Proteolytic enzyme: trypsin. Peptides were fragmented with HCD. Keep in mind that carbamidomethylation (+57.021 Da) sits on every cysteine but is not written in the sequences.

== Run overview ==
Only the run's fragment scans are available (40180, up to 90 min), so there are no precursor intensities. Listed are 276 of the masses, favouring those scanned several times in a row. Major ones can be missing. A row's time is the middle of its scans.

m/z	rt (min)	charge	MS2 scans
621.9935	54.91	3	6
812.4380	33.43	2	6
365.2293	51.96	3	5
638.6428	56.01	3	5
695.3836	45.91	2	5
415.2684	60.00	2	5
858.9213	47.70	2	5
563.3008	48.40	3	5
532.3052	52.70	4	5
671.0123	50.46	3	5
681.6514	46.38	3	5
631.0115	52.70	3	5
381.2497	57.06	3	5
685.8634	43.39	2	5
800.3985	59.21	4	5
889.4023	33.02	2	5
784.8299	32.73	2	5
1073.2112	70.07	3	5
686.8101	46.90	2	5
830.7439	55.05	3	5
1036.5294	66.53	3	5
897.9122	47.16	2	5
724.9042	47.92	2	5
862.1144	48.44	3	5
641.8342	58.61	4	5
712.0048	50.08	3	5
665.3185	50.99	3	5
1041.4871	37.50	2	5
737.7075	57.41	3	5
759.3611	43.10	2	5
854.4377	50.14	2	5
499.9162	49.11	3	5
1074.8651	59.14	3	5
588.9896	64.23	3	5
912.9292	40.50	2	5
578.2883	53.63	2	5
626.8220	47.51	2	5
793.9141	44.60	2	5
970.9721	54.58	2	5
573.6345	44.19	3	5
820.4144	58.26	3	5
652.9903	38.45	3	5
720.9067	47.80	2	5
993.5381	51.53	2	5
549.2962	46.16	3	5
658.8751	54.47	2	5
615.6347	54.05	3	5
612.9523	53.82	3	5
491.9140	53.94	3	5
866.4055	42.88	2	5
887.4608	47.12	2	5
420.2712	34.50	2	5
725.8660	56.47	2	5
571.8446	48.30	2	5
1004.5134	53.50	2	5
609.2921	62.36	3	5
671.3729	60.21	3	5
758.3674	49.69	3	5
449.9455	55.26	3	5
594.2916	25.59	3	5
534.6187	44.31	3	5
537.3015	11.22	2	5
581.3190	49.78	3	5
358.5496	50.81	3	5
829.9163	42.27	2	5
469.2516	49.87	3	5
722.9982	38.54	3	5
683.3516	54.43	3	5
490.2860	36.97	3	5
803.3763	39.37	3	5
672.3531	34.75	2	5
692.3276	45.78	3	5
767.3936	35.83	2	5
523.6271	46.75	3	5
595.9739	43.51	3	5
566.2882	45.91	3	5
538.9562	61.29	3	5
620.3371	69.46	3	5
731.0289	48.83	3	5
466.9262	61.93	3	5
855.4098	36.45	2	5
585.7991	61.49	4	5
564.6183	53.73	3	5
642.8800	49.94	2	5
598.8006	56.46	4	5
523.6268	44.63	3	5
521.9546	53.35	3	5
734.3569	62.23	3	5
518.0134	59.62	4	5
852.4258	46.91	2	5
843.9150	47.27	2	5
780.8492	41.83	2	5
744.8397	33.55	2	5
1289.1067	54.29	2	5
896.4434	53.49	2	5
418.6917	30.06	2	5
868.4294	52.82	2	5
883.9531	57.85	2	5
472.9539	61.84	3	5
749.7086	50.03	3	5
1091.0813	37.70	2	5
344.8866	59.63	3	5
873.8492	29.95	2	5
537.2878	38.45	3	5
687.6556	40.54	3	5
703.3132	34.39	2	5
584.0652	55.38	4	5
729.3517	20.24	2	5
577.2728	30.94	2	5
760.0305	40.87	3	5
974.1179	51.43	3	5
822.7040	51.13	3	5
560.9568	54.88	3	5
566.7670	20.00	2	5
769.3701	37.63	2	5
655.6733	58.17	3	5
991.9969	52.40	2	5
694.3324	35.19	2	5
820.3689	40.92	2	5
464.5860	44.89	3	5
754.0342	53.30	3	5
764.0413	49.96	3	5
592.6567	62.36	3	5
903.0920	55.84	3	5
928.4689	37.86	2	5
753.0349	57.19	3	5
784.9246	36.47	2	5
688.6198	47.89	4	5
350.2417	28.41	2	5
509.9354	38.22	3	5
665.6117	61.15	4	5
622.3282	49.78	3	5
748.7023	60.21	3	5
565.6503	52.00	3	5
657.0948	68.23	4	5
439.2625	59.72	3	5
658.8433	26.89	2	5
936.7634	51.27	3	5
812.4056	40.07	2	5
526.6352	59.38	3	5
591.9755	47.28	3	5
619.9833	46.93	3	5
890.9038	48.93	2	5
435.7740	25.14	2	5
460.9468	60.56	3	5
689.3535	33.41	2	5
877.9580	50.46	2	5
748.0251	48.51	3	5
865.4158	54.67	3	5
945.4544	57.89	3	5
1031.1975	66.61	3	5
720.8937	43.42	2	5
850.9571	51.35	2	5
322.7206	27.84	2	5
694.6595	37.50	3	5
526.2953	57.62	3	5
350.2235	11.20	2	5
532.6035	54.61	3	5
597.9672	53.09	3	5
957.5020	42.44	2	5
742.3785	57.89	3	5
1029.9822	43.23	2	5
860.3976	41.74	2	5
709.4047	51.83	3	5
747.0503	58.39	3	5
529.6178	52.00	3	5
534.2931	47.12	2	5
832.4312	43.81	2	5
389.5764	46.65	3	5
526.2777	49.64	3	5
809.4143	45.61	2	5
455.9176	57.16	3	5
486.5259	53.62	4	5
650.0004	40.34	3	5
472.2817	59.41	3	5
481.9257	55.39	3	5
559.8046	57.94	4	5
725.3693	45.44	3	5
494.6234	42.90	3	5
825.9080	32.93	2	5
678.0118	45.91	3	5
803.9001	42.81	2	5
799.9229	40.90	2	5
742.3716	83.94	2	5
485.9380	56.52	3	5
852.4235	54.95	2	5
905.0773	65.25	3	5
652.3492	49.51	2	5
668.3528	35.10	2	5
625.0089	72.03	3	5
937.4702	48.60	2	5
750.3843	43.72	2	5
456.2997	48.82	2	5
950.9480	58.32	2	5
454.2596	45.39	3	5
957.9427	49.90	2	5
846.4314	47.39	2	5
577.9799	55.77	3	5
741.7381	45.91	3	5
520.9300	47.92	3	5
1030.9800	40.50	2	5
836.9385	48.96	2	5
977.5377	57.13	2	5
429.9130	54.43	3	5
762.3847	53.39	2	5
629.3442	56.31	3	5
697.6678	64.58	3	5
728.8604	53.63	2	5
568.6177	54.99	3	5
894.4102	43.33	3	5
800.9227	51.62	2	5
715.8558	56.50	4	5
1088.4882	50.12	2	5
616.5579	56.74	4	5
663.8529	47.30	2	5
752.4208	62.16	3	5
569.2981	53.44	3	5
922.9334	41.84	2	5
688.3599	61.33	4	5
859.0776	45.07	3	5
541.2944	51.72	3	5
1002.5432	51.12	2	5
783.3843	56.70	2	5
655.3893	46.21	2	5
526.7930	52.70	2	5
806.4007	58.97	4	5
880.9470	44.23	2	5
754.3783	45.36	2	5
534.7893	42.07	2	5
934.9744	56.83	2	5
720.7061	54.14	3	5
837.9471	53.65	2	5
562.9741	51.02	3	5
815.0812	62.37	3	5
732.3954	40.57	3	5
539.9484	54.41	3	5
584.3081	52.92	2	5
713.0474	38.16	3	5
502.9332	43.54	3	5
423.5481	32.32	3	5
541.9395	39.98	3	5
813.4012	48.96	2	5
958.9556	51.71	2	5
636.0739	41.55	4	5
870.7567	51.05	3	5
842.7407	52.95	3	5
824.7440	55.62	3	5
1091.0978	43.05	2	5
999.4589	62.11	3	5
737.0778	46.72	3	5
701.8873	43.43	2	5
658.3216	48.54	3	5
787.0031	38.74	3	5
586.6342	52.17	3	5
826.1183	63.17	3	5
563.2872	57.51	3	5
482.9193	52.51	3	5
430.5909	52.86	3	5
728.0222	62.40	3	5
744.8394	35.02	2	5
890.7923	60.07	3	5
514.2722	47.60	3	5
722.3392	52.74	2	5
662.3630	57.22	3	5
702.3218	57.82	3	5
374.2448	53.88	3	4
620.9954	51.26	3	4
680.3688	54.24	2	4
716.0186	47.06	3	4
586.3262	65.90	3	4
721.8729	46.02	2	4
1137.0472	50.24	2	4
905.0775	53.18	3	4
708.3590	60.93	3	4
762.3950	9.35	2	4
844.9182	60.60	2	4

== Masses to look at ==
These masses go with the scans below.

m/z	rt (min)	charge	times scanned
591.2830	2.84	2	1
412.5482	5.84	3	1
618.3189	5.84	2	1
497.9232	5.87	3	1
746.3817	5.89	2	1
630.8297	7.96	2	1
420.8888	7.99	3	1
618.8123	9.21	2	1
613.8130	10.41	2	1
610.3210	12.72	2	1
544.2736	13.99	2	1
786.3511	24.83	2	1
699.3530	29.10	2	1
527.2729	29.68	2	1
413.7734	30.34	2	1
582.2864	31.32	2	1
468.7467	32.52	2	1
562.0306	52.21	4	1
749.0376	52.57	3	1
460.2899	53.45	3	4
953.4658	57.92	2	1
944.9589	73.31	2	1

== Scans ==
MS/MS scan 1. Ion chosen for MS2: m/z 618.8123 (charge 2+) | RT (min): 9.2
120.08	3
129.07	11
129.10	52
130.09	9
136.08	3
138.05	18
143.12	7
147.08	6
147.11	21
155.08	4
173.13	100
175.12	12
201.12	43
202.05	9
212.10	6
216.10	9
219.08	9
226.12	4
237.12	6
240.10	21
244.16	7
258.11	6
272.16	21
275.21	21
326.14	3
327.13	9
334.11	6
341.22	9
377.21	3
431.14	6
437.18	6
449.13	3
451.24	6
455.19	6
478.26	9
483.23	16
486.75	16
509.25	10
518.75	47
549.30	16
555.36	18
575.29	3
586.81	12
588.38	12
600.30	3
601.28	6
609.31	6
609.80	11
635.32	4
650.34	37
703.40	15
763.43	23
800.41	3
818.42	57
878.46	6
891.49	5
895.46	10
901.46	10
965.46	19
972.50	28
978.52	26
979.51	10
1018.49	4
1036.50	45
Explained peaks:
147.11,y1 +K
275.21,y2 +K
588.38,y5 +EAI
703.40,y6 +D
818.42,y7 +N[Deamidated]
965.46,y8 +M[Oxidation]
483.23,y8++
1036.50,y9 +A
518.75,y9++
575.29,y10++ +I
201.12,b2 +SI
272.16,b3 +A
129.10,y1-H2O
130.09,y1-NH3
800.41,y7-H2O
901.46,y8-CH4SO
451.24,y8-CH4SO++
972.50,y9-CH4SO
1018.49,y9-H2O
486.75,y9-CH4SO++
173.13,a2
244.16,a3
586.81,precursor-CH4SO++
609.80,precursor-H2O++
219.08,internal AM[Oxidation]
334.11,internal AM[Oxidation]N[Deamidated]
431.14,internal N[Deamidated]DEA
449.13,internal AM[Oxidation]N[Deamidated]D
Match: SIAM[Oxidation]N[Deamidated]DEAIKK
Probability correct: 99%
Not ruled out: none

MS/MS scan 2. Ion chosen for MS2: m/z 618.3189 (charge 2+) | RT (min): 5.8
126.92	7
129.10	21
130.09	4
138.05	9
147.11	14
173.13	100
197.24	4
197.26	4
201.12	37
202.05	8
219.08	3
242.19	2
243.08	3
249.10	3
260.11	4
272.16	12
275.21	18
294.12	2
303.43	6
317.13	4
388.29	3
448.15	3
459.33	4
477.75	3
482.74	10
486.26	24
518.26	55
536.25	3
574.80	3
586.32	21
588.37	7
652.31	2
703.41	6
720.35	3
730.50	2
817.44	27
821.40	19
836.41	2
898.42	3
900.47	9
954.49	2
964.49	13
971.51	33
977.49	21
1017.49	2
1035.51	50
Compared with scan 1, the neutral mass is about 0.99 Da lighter. Recurring here: scan 1's b2, b3, y1, y2, y5 and y6. Shifted by that mass, divided by the ion's charge: scan 1's y7 to 817.44, y8 to 964.49, y8++ to 482.74, y9 to 1035.51, y9++ to 518.26.
Explained peaks:
147.11,y1 +K
275.21,y2 +K
388.29,y3 +I
459.33,y4 +A
588.37,y5 +E
703.41,y6 +D
817.44,y7 +N
964.49,y8 +M[Oxidation]
482.74,y8++
1035.51,y9 +A
518.26,y9++
574.80,y10++ +I
201.12,b2 +SI
272.16,b3 +A
129.10,y1-H2O
130.09,y1-NH3
971.51,y9-CH4SO
1017.49,y9-H2O
486.26,y9-CH4SO++
536.25,b10-H2O++
173.13,a2
586.32,precursor-CH4SO++
219.08,internal AM[Oxidation]
242.19,internal IK
448.15,internal AM[Oxidation]ND
Match: SIAM[Oxidation]NDEAIKK
Probability correct: 99%
Not ruled out: none

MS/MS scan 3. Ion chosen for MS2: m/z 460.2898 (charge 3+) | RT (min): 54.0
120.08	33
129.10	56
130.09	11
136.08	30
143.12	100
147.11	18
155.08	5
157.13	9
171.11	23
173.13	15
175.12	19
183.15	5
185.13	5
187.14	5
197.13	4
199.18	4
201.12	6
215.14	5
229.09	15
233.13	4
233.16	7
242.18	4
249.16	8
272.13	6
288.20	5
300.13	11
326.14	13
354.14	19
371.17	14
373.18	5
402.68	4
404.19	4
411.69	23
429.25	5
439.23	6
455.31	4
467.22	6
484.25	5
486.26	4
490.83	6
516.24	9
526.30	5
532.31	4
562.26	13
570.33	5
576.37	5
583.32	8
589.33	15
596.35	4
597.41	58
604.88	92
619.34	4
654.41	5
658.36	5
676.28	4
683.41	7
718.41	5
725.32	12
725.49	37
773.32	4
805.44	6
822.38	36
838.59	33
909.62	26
Explained peaks:
175.12,y1 +R
288.20,y2 +I
597.41,y5 +PLV
838.59,y7 +IK
909.62,y8 +A
490.83,y9++ +A
576.37,y11++ +GN
604.88,y12++ +G
654.41,y13++ +V
171.11,b2 +AV
143.12,a2
157.13,internal AI-CO
185.13,internal AI
229.09,internal GGN
242.18,internal IK
300.13,internal GGNA
Match: AVGGNAAIKPLVIR
Probability correct: 99%
Not ruled out: none

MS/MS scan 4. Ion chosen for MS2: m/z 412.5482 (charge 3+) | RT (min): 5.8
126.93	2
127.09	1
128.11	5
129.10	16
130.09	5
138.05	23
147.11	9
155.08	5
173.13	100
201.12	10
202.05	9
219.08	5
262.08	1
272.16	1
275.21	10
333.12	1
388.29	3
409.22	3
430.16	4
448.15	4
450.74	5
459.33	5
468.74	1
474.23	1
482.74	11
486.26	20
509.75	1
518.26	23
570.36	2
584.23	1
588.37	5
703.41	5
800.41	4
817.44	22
Same neutral mass as scan 2, in a different charge state and at about the same time. The peaks in common include scan 2's y1, y2, y3, y4, y5, y7, y8++ and y9++.
Explained peaks:
147.11,y1 +K
275.21,y2 +K
388.29,y3 +I
459.33,y4 +A
588.37,y5 +E
817.44,y7 +ND
409.22,y7++
482.74,y8++ +M[Oxidation]
518.26,y9++ +A
201.12,b2 +SI
272.16,b3 +A
129.10,y1-H2O
130.09,y1-NH3
570.36,y5-H2O
800.41,y7-NH3
450.74,y8-CH4SO++
474.23,y8-NH3++
486.26,y9-CH4SO++
509.75,y9-NH3++
173.13,a2
219.08,internal AM[Oxidation]
262.08,internal M[Oxidation]N
333.12,internal AM[Oxidation]N
430.16,internal NDEA
448.15,internal AM[Oxidation]ND
Match: SIAM[Oxidation]NDEAIKK
Probability correct: 99%
Not ruled out: none

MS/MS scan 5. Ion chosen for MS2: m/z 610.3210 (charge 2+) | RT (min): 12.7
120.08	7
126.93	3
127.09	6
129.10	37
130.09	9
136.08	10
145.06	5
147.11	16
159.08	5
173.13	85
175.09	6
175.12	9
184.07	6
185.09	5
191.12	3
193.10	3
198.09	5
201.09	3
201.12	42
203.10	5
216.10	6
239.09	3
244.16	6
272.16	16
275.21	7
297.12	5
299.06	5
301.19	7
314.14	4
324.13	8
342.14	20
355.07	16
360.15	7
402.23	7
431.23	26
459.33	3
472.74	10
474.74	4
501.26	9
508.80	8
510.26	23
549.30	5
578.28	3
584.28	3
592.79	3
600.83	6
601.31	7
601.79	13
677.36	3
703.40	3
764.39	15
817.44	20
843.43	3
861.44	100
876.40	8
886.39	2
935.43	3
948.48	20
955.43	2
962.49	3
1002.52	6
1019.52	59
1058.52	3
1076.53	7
Compared with scan 4, the neutral mass is about 16.00 Da lighter. The peaks in common include that scan's b2, b3, y1, y2, y4 and y7. Moved by the same mass, divided by the ion's charge: scan 4's y8++ to 474.74, y9++ to 510.26.
Explained peaks:
147.11,y1 +K
275.21,y2 +K
459.33,y4 +AI
703.40,y6 +DE
817.44,y7 +N
948.48,y8 +M
474.74,y8++
1019.52,y9 +A
510.26,y9++
201.12,b2 +SI
272.16,b3 +A
129.10,y1-H2O
130.09,y1-NH3
501.26,y9-H2O++
173.13,a2
244.16,a3
601.31,precursor-H2O++
201.09,internal EA
Match: SIAMNDEAIKK
Probability correct: 99%
Not ruled out: none

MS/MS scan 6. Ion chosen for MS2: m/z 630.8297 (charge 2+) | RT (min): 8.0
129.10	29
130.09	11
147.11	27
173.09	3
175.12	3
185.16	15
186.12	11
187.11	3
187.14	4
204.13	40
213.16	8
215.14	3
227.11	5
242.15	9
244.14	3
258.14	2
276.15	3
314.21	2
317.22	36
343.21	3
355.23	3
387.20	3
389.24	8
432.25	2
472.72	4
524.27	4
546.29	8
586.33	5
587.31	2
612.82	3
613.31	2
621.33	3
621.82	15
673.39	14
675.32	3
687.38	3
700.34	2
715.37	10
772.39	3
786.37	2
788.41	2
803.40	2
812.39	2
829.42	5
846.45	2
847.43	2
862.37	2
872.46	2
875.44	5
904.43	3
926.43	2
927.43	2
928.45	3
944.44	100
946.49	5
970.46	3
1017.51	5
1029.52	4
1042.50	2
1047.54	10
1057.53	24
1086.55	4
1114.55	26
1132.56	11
Explained peaks:
147.11,y1 +K
204.13,y2 +G
317.22,y3 +L
432.25,y4 +D
546.29,y6 +GG
675.32,y7 +E
803.40,y8 +Q
904.43,y9 +T
1017.51,y10 +L
244.14,b2 +SR
586.33,b5 +LTQ
715.37,b6 +E
772.39,b7 +G
829.42,b8 +G
944.44,b9 +D
472.72,b9++
1057.53,b10 +L
1114.55,b11 +G
129.10,y1-H2O
130.09,y1-NH3
186.12,y2-H2O
187.11,y2-NH3
786.37,y8-NH3
227.11,b2-NH3
812.39,b8-NH3
926.43,b9-H2O
687.38,a6
1086.55,a11
621.82,precursor-H2O++
187.14,internal LT-CO
215.14,internal LT
927.43,b9-H2O iso1
Match: SRLTQEGGDLGK
Probability correct: 99%
Not ruled out: none
Further peaks fit a co-eluting peptide: VLTASDPAEKTK (2+), giving b2 213.16, b3 314.21, b6 587.31, y6 673.39, y7 788.41, y8 875.44, y9 946.49, y10 1047.54

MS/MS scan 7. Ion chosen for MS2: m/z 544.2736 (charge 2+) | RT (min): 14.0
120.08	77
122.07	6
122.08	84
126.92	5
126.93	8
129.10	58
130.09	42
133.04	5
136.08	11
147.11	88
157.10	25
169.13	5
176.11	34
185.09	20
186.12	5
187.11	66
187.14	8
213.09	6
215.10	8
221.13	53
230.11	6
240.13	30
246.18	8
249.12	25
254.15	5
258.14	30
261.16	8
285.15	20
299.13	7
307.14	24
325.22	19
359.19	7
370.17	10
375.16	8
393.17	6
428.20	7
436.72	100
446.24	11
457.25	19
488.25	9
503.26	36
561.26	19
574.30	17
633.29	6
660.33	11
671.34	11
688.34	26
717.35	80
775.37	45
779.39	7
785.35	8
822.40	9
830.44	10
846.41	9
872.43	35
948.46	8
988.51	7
Explained peaks:
147.11,y1 +K
307.14,y2 +C
503.26,y4 +PV
574.30,y5 +A
688.34,y6 +N
775.37,y7 +S
872.43,y8 +P
436.72,y8++
215.10,b2 +DV
129.10,y1-H2O
130.09,y1-NH3
428.20,y8-NH3++
187.11,a2
299.13,internal PSN
370.17,internal PSNA
133.04,imm(C(cam))
Match: DVPSNAPVCK with an M+1 precursor
Probability correct: 90%
Not ruled out: none

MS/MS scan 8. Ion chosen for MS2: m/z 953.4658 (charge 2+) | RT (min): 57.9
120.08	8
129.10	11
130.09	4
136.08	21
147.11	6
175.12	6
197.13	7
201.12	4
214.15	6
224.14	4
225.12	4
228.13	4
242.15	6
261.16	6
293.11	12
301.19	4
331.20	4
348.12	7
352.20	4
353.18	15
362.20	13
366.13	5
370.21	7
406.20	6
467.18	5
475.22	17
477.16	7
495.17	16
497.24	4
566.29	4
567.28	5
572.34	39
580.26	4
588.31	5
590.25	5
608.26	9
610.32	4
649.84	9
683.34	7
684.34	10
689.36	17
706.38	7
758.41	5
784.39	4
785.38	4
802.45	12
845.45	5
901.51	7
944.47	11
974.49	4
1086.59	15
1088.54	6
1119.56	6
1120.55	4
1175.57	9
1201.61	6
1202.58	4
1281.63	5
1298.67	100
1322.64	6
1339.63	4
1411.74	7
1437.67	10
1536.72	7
Explained peaks:
147.11,y1 +K
261.16,y3 +GG
362.20,y4 +T
572.34,y6 +PI
758.41,y7 +W
845.45,y8 +S
974.49,y9 +E
1088.54,y10 +N
1175.57,y11 +S
1322.64,y12 +F
1437.67,y13 +D
1536.72,y14 +V
242.15,b2 +QL
370.21,b3 +Q
129.10,y1-H2O
130.09,y1-NH3
224.14,b2-H2O
225.12,b2-NH3
352.20,b3-H2O
353.18,b3-NH3
566.29,b5-H2O
567.28,b5-NH3
214.15,a2
944.47,precursor-H2O++
120.08,imm(F)
Match: QLQVDFSNESWPITGGK
Probability correct: 90%
Not ruled out: none

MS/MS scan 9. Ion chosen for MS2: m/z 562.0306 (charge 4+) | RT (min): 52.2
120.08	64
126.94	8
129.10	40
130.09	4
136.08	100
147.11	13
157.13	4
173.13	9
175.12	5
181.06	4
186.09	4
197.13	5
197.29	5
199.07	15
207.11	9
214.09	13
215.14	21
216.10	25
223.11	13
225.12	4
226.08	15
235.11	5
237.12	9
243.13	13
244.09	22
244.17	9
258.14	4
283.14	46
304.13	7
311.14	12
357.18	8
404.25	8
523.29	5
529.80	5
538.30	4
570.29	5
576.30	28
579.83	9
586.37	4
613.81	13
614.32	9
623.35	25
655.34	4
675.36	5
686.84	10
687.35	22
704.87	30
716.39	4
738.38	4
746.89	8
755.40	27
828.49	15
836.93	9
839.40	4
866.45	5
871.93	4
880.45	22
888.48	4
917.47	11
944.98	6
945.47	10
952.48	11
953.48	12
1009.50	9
Explained peaks:
147.11,y1 +K
404.25,y3 +KE
576.30,y5 +GD
675.36,y6 +V
917.47,y8 +NQ
523.29,y9++ +K
579.83,y10++ +L
623.35,y11++ +S
704.87,y12++ +Y
755.40,y13++ +T
836.93,y14++ +Y
880.45,y15++ +S
944.98,y16++ +E
244.09,b2 +NE
357.18,b3 +L
129.10,y1-H2O
130.09,y1-NH3
258.14,y2-H2O
746.89,y13-NH3++
871.93,y15-NH3++
226.08,b2-H2O
216.10,a2
215.14,internal EL-CO
225.12,internal EL-H2O
243.13,internal EL
136.08,imm(Y)
Match: NELESYTYSLKNQVGDKEK
Probability correct: 99%
Not ruled out: none

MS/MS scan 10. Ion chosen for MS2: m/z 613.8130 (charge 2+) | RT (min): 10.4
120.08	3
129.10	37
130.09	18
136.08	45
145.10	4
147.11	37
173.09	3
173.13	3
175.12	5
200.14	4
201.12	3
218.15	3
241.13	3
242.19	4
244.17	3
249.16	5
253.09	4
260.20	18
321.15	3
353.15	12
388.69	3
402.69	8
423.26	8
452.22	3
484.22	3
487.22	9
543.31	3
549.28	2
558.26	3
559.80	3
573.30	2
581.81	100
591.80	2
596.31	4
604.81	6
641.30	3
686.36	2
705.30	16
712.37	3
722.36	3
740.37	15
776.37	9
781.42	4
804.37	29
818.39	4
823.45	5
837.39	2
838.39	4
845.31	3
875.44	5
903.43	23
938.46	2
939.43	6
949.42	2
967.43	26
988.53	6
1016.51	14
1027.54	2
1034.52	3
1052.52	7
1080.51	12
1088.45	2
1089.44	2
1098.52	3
Explained peaks:
147.11,y1 +K
260.20,y2 +L
423.26,y3 +Y
487.22,b4
558.26,b5 +A
705.30,b6 +M[Oxidation]
353.15,b6++
804.37,b7 +V
402.69,b7++
967.43,b8 +Y
484.22,b8++
1080.51,b9 +L
129.10,y1-H2O
130.09,y1-NH3
242.19,y2-H2O
838.39,y7-NH3
241.13,b2-NH3
641.30,b6-CH4SO
740.37,b7-CH4SO
903.43,b8-CH4SO
949.42,b8-H2O
1016.51,b9-CH4SO
776.37,a7
939.43,a8
1052.52,a9
581.81,precursor-CH4SO++
604.81,precursor-H2O++
136.08,imm(Y)
Match: TRNDAM[Oxidation]VYLK
Probability correct: 80%
Not ruled out: TRNDAM[Oxidation]VYIK, probability 10%

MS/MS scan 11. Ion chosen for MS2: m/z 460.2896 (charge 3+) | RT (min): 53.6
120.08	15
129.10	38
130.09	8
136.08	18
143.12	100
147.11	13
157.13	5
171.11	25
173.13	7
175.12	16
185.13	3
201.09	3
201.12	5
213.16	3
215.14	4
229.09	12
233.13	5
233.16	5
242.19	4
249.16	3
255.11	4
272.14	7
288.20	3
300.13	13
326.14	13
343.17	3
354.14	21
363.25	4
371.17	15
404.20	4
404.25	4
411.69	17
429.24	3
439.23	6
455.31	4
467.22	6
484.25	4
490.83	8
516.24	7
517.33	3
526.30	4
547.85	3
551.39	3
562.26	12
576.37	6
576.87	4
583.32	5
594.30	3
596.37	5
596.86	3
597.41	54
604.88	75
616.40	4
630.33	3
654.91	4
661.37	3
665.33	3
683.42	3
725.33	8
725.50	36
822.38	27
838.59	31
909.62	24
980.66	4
The same precursor as scan 3 and at about the same time. Shared peaks include that scan's b2, y1, y2, y5, y7, y8, y9++ and y12++.
Explained peaks:
175.12,y1 +R
288.20,y2 +I
597.41,y5 +PLV
725.50,y6 +K
363.25,y6++
838.59,y7 +I
909.62,y8 +A
455.31,y8++
980.66,y9 +A
490.83,y9++
547.85,y10++ +N
604.88,y12++ +GG
171.11,b2 +AV
596.37,y12-NH3++
143.12,a2
157.13,internal AI-CO
185.13,internal AI
213.16,internal LV
229.09,internal GGN
242.19,internal IK
300.13,internal GGNA
Match: AVGGNAAIKPLVIR
Probability correct: 99%
Not ruled out: none

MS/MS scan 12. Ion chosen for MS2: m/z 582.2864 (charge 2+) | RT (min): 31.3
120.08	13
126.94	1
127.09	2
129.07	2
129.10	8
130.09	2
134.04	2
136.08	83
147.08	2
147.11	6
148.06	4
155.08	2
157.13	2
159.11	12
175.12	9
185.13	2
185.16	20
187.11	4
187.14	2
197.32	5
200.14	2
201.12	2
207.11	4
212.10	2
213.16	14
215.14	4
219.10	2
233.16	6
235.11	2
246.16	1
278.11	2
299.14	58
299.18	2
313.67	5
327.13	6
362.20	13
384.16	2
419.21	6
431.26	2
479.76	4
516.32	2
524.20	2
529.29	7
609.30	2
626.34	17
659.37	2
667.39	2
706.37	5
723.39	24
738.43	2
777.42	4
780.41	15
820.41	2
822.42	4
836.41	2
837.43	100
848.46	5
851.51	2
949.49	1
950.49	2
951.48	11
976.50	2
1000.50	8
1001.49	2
Explained peaks:
175.12,y1 +R
246.16,y2 +A
529.29,y4 +PW
626.34,y5 +P
313.67,y5++
723.39,y6 +P
362.20,y6++
780.41,y7 +G
837.43,y8 +G
1000.50,y9 +Y
327.13,b2 +YY
384.16,b3 +G
820.41,y8-NH3
299.14,a2
127.09,internal GP-CO
155.08,internal GP
212.10,internal GGP
278.11,internal YGG
136.08,imm(Y)
Match: YYGGPPPWAR
Probability correct: 99%
Not ruled out: none

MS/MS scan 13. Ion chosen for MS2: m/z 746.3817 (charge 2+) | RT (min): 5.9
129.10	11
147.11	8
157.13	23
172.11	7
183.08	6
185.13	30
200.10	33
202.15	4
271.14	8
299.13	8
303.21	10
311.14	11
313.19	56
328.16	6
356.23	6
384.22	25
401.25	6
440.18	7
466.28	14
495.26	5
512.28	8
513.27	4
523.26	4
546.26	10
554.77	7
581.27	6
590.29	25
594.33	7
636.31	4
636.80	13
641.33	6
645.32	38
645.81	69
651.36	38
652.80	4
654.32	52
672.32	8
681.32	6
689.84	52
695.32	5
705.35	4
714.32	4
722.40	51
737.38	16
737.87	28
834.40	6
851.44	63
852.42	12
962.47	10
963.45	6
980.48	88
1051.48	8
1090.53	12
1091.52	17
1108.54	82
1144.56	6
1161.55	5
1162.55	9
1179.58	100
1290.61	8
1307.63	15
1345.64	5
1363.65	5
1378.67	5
Explained peaks:
147.11,y1 +K
303.21,y2 +R
466.28,y3 +Y
651.36,y5 +GQ
722.40,y6 +A
851.44,y7 +E
980.48,y8 +E
1108.54,y9 +Q
554.77,y9++
1179.58,y10 +A
590.29,y10++
1307.63,y11 +Q
654.32,y11++
1378.67,y12 +A
689.84,y12++
185.13,b2 +LA
313.19,b3 +Q
384.22,b4 +A
512.28,b5 +Q
641.33,b6 +E
1345.64,b12
129.10,y1-H2O
962.47,y8-H2O
963.45,y8-NH3
1090.53,y9-H2O
1091.52,y9-NH3
546.26,y9-NH3++
1162.55,y10-NH3
1290.61,y11-NH3
645.32,y11-H2O++
645.81,y11-NH3++
681.32,y12-NH3++
495.26,b5-NH3
157.13,a2
356.23,a4
737.38,precursor-H2O++
737.87,precursor-NH3++
172.11,internal AQ-CO
200.10,internal AQ
271.14,internal AQA
328.16,internal QAQ
Match: LAQAQEEAGQYRK
Probability correct: 99%
Not ruled out: none

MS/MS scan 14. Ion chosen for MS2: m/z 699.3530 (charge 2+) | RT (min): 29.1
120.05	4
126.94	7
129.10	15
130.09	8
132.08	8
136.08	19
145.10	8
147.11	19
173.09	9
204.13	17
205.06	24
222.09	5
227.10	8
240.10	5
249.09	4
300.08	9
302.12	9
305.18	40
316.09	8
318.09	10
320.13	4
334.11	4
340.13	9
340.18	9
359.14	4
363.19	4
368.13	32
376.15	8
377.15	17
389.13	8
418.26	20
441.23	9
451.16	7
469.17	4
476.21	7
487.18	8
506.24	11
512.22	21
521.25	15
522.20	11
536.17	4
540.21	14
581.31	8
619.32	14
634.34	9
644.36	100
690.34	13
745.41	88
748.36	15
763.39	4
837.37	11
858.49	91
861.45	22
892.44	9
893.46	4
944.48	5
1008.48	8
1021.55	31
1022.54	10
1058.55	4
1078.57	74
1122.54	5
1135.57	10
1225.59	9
Explained peaks:
147.11,y1 +K
204.13,y2 +G
305.18,y3 +T
418.26,y4 +I
644.36,y6 +PE
745.41,y7 +T
858.49,y8 +I
1021.55,y9 +Y
1078.57,y10 +G
173.09,b2 +AT
320.13,b3 +M[Oxidation]
377.15,b4 +G
540.21,b5 +Y
129.10,y1-H2O
130.09,y1-NH3
302.12,b3-H2O
359.14,b4-H2O
476.21,b5-CH4SO
522.20,b5-H2O
145.10,a2
512.22,a5
690.34,precursor-H2O++
205.06,internal M[Oxidation]G
227.10,internal PE
249.09,internal TM[Oxidation]
340.18,internal PEI
368.13,internal M[Oxidation]GY
441.23,internal ITPE
469.17,internal TM[Oxidation]GY
136.08,imm(Y)
Match: ATM[Oxidation]GYITPEITGK
Probability correct: 99%
Not ruled out: none

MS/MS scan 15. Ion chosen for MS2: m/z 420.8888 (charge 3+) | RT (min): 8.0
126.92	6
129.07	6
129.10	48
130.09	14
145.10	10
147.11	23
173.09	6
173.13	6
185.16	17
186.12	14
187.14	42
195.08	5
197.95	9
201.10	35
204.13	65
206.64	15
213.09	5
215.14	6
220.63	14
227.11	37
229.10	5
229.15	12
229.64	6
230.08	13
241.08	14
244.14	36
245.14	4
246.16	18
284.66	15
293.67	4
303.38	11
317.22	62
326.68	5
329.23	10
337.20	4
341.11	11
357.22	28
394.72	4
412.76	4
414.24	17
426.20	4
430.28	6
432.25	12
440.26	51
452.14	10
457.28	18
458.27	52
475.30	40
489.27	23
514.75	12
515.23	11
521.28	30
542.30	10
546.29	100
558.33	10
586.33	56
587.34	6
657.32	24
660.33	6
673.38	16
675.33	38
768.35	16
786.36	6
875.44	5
Same neutral mass as scan 6, in a different charge state and at about the same time. The peaks in common include that scan's b2, b5, y1, y2, y3, y4, y6 and y7.
Explained peaks:
147.11,y1 +K
204.13,y2 +G
317.22,y3 +L
432.25,y4 +D
489.27,y5 +G
245.14,y5++
546.29,y6 +G
675.33,y7 +E
244.14,b2 +SR
357.22,b3 +L
458.27,b4 +T
229.64,b4++
586.33,b5 +Q
293.67,b5++
129.10,y1-H2O
130.09,y1-NH3
186.12,y2-H2O
657.32,y7-H2O
786.36,y8-NH3
227.11,b2-NH3
440.26,b4-H2O
220.63,b4-H2O++
284.66,b5-H2O++
329.23,a3
430.28,a4
187.14,internal LT-CO
215.14,internal LT
230.08,internal GGD
Match: SRLTQEGGDLGK
Probability correct: 99%
Not ruled out: none

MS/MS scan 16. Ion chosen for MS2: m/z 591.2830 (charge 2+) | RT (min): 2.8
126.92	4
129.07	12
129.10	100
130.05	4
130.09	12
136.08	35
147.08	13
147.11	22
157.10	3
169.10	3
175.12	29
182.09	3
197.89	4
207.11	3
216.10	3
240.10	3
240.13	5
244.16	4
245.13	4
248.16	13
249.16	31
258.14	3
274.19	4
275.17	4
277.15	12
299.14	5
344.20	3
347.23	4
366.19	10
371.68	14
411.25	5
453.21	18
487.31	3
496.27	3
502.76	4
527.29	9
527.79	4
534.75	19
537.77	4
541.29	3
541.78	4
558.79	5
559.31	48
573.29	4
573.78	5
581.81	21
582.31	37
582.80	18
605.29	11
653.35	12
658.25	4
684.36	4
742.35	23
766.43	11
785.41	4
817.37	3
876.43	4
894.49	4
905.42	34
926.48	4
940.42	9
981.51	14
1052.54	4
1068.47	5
Explained peaks:
147.11,y1 +K
248.16,y2 +T
605.29,y5 +NNE
742.35,y6 +H
371.68,y6++
905.42,y7 +Y
453.21,y7++
1068.47,y8 +Y
534.75,y8++
277.15,b2 +IY
129.10,y1-H2O
130.09,y1-NH3
249.16,a2
136.08,imm(Y)
Match: IYYHNNETK
Probability correct: 99%
Not ruled out: none

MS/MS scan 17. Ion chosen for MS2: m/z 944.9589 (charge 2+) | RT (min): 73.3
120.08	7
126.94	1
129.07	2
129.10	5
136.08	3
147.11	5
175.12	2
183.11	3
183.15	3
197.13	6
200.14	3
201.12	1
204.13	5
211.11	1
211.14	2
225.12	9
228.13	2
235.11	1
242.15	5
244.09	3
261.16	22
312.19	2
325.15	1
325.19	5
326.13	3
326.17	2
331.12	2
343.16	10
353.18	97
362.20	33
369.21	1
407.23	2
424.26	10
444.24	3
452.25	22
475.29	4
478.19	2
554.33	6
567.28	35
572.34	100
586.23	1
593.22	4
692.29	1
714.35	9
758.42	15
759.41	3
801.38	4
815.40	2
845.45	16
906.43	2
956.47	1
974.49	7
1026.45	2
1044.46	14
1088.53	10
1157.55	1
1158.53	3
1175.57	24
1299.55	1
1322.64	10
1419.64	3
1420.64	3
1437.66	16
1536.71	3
Relative to scan 8, the neutral mass is about 17.01 Da lighter. The peaks in common include that scan's y6, y7, y8, y9, y10, y11, y12 and y13.
Explained peaks:
147.11,y1 +K
204.13,y2 +G
261.16,y3 +G
362.20,y4 +T
475.29,y5 +I
572.34,y6 +P
758.42,y7 +W
845.45,y8 +S
974.49,y9 +E
1088.53,y10 +N
1175.57,y11 +S
1322.64,y12 +F
1437.66,y13 +D
225.12,b2 +[Gln->pyro-Glu]-QL
353.18,b3 +Q
452.25,b4 +V
567.28,b5 +D
714.35,b6 +F
801.38,b7 +S
1044.46,b9 +NE
129.10,y1-H2O
554.33,y6-H2O
1157.55,y11-H2O
1158.53,y11-NH3
1419.64,y13-H2O
1420.64,y13-NH3
1026.45,b9-H2O
1299.55,b11-H2O
197.13,a2
325.19,a3
424.26,a4
183.15,internal PI-CO
200.14,internal QV-CO
211.14,internal PI
228.13,internal QV
235.11,internal FS
242.15,internal LQ
244.09,internal NE
312.19,internal PIT
331.12,internal SNE
343.16,internal QVD
369.21,internal PITG
478.19,internal FSNE
120.08,imm(F)
Match: [Gln->pyro-Glu]-QLQVDFSNESWPITGGK
Probability correct: 99%
Not ruled out: none

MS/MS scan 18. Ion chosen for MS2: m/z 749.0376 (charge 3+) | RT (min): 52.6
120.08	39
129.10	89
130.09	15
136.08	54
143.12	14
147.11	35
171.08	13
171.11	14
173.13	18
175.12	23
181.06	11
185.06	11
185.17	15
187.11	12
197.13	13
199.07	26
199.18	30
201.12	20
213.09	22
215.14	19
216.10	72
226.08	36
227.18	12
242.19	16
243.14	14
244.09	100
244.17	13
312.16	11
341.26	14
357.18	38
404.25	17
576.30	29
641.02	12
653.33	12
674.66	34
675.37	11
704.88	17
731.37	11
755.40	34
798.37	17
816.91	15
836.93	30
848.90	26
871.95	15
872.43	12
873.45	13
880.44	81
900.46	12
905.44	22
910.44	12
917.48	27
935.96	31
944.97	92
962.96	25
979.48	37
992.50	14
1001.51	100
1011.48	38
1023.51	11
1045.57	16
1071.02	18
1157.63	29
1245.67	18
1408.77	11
The same neutral mass as scan 9, in a different charge state and at about the same time. Recurring here: scan 9's y5, y6, y8, y12++, y13++, y14++, y15++ and y16++.
Explained peaks:
147.11,y1 +K
404.25,y3 +KE
576.30,y5 +GD
675.37,y6 +V
917.48,y8 +NQ
1045.57,y9 +K
1245.67,y11 +SL
704.88,y12++ +Y
755.40,y13++ +T
836.93,y14++ +Y
880.44,y15++ +S
944.97,y16++ +E
1001.51,y17++ +L
244.09,b2 +NE
357.18,b3 +L
129.10,y1-H2O
130.09,y1-NH3
935.96,y16-H2O++
992.50,y17-H2O++
226.08,b2-H2O
216.10,a2
173.13,internal SL-CO
201.12,internal SL
215.14,internal EL-CO
242.19,internal LK
243.14,internal EL
136.08,imm(Y)
Match: NELESYTYSLKNQVGDKEK
Probability correct: 99%
Not ruled out: none

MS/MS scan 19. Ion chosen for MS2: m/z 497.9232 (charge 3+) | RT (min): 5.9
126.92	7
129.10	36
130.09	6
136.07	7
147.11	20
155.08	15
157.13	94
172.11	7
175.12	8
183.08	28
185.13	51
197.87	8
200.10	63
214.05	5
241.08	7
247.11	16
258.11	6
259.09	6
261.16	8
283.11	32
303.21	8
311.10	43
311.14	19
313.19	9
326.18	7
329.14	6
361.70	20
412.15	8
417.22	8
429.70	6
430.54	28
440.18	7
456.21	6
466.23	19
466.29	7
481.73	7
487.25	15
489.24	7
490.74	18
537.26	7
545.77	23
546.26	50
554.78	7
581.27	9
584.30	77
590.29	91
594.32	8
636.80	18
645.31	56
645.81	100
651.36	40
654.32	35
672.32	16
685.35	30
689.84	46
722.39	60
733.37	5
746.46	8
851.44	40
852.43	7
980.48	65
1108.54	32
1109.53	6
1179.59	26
The same neutral mass as scan 13, at another charge and at about the same time. Shared peaks include scan 13's y7, y8, y9, y9++, y10, y10++, y11++ and y12++.
Explained peaks:
147.11,y1 +K
303.21,y2 +R
651.36,y5 +GQY
326.18,y5++
722.39,y6 +A
361.70,y6++
851.44,y7 +E
980.48,y8 +E
490.74,y8++
1108.54,y9 +Q
554.78,y9++
1179.59,y10 +A
590.29,y10++
654.32,y11++ +Q
689.84,y12++ +A
185.13,b2 +LA
313.19,b3 +Q
129.10,y1-H2O
130.09,y1-NH3
417.22,y7-H2O++
481.73,y8-H2O++
545.77,y9-H2O++
546.26,y9-NH3++
645.31,y11-H2O++
645.81,y11-NH3++
157.13,a2
172.11,internal AQ-CO
200.10,internal AQ
241.08,internal EE-H2O
258.11,internal QE
259.09,internal EE
311.14,internal AQE-H2O
329.14,internal AQE
136.07,imm(Y)
Match: LAQAQEEAGQYRK
Probability correct: 99%
Not ruled out: none

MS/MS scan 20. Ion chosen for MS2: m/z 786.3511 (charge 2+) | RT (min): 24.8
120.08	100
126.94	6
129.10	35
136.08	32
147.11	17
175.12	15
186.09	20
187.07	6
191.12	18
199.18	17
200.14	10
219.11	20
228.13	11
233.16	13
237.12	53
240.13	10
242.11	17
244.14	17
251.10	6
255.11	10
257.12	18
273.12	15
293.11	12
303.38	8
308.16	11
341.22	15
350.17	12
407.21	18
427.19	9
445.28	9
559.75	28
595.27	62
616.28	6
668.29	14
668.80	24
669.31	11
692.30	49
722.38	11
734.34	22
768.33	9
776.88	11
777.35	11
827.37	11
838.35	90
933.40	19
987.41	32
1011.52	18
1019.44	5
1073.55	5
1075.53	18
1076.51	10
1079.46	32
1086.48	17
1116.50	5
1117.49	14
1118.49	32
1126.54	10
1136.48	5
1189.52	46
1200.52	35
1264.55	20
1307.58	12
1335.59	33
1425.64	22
Explained peaks:
147.11,y1 +K
827.37,y7
987.41,y8 +C
1086.48,y9 +V
1200.52,y10 +N
273.12,b3 +GTN
129.10,y1-H2O
255.11,b3-H2O
777.35,precursor-H2O++
120.08,imm(F)
Match: GTNVNVCTTDDFTK
Probability correct: 90%
Not ruled out: none

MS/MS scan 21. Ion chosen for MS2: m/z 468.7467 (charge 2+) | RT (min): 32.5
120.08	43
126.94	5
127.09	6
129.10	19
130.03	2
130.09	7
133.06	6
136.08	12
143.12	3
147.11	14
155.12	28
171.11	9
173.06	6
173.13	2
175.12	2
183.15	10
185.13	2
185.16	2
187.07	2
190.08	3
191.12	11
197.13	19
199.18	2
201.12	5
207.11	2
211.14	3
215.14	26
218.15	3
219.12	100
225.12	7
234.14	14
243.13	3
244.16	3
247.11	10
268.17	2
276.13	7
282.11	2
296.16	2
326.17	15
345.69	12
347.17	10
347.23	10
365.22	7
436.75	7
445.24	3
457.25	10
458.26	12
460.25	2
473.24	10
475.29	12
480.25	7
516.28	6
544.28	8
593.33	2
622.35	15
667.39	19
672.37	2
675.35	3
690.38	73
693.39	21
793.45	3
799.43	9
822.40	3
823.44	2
Explained peaks:
147.11,y1 +K
218.15,y2 +A
365.22,y3 +F
480.25,y4 +D
593.33,y5 +L
690.38,y6 +P
345.69,y6++
247.11,b2 +M[Oxidation]V
457.25,b4 +PL
129.10,y1-H2O
130.09,y1-NH3
201.12,y2-NH3
672.37,y6-H2O
219.12,a2
436.75,precursor-CH4SO++
183.15,internal PL-CO
197.13,internal VP
211.14,internal PL
326.17,internal PLD
473.24,internal PLDF
544.28,internal PLDFA
120.08,imm(F)
Match: M[Oxidation]VPLDFAK
Probability correct: 99%
Not ruled out: none

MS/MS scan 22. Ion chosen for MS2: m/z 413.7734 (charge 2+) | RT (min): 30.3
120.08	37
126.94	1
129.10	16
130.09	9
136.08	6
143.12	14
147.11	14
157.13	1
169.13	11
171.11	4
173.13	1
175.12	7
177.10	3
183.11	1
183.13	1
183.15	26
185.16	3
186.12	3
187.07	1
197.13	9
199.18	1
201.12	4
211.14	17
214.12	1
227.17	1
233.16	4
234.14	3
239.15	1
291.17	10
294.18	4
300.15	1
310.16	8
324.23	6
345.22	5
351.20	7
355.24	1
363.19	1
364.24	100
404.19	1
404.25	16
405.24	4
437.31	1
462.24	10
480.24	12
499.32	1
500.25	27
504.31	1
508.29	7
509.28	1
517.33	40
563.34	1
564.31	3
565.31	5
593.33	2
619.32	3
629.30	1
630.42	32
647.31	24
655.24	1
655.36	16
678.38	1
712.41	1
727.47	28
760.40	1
Explained peaks:
147.11,y1 +K
234.14,y2 +S
291.17,y3 +G
404.25,y4 +L
517.33,y5 +I
630.42,y6 +I
727.47,y7 +P
364.24,y7++
197.13,b2 +VP
129.10,y1-H2O
130.09,y1-NH3
355.24,y7-H2O++
169.13,a2
143.12,internal LG-CO
171.11,internal LG
183.15,internal PI-CO
199.18,internal II-CO
211.14,internal PI
227.17,internal II
324.23,internal PII
437.31,internal PIIL
Match: VPIILGSK
Probability correct: 99%
Not ruled out: none

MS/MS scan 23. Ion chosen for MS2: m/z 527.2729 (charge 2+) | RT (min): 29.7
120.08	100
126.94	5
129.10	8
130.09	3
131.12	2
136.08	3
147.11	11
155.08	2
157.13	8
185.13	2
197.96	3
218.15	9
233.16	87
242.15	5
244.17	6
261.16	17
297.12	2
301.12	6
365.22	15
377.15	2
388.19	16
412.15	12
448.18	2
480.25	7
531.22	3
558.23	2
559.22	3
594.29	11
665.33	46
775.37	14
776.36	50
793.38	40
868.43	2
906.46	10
Explained peaks:
147.11,y1 +K
218.15,y2 +A
365.22,y3 +F
480.25,y4 +D
594.29,y5 +N
665.33,y6 +A
793.38,y7 +Q
906.46,y8 +L
261.16,b2 +FL
129.10,y1-H2O
130.09,y1-NH3
775.37,y7-H2O
776.36,y7-NH3
388.19,y7-H2O++
233.16,a2
242.15,internal LQ
301.12,internal AND
377.15,internal NDF
448.18,internal ANDF
120.08,imm(F)
Match: FLQANDFAK
Probability correct: 99%
Not ruled out: none

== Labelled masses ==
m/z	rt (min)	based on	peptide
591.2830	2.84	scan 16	IYYHNNETK
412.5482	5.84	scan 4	SIAM[Oxidation]NDEAIKK
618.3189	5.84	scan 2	SIAM[Oxidation]NDEAIKK
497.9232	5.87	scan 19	LAQAQEEAGQYRK
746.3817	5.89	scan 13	LAQAQEEAGQYRK
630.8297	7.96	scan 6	SRLTQEGGDLGK
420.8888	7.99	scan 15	SRLTQEGGDLGK
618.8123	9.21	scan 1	SIAM[Oxidation]N[Deamidated]DEAIKK
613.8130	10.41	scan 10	TRNDAM[Oxidation]VYLK (I or L uncertain)
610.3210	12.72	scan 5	SIAMNDEAIKK
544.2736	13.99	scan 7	DVPSNAPVCK with an M+1 precursor
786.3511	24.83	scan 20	GTNVNVCTTDDFTK
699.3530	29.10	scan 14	ATM[Oxidation]GYITPEITGK
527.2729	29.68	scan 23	FLQANDFAK
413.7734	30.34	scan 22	VPIILGSK
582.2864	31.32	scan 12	YYGGPPPWAR
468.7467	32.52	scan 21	M[Oxidation]VPLDFAK
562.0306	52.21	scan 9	NELESYTYSLKNQVGDKEK
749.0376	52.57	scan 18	NELESYTYSLKNQVGDKEK
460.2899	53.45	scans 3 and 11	AVGGNAAIKPLVIR
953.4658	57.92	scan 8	QLQVDFSNESWPITGGK
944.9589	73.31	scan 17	[Gln->pyro-Glu]-QLQVDFSNESWPITGGK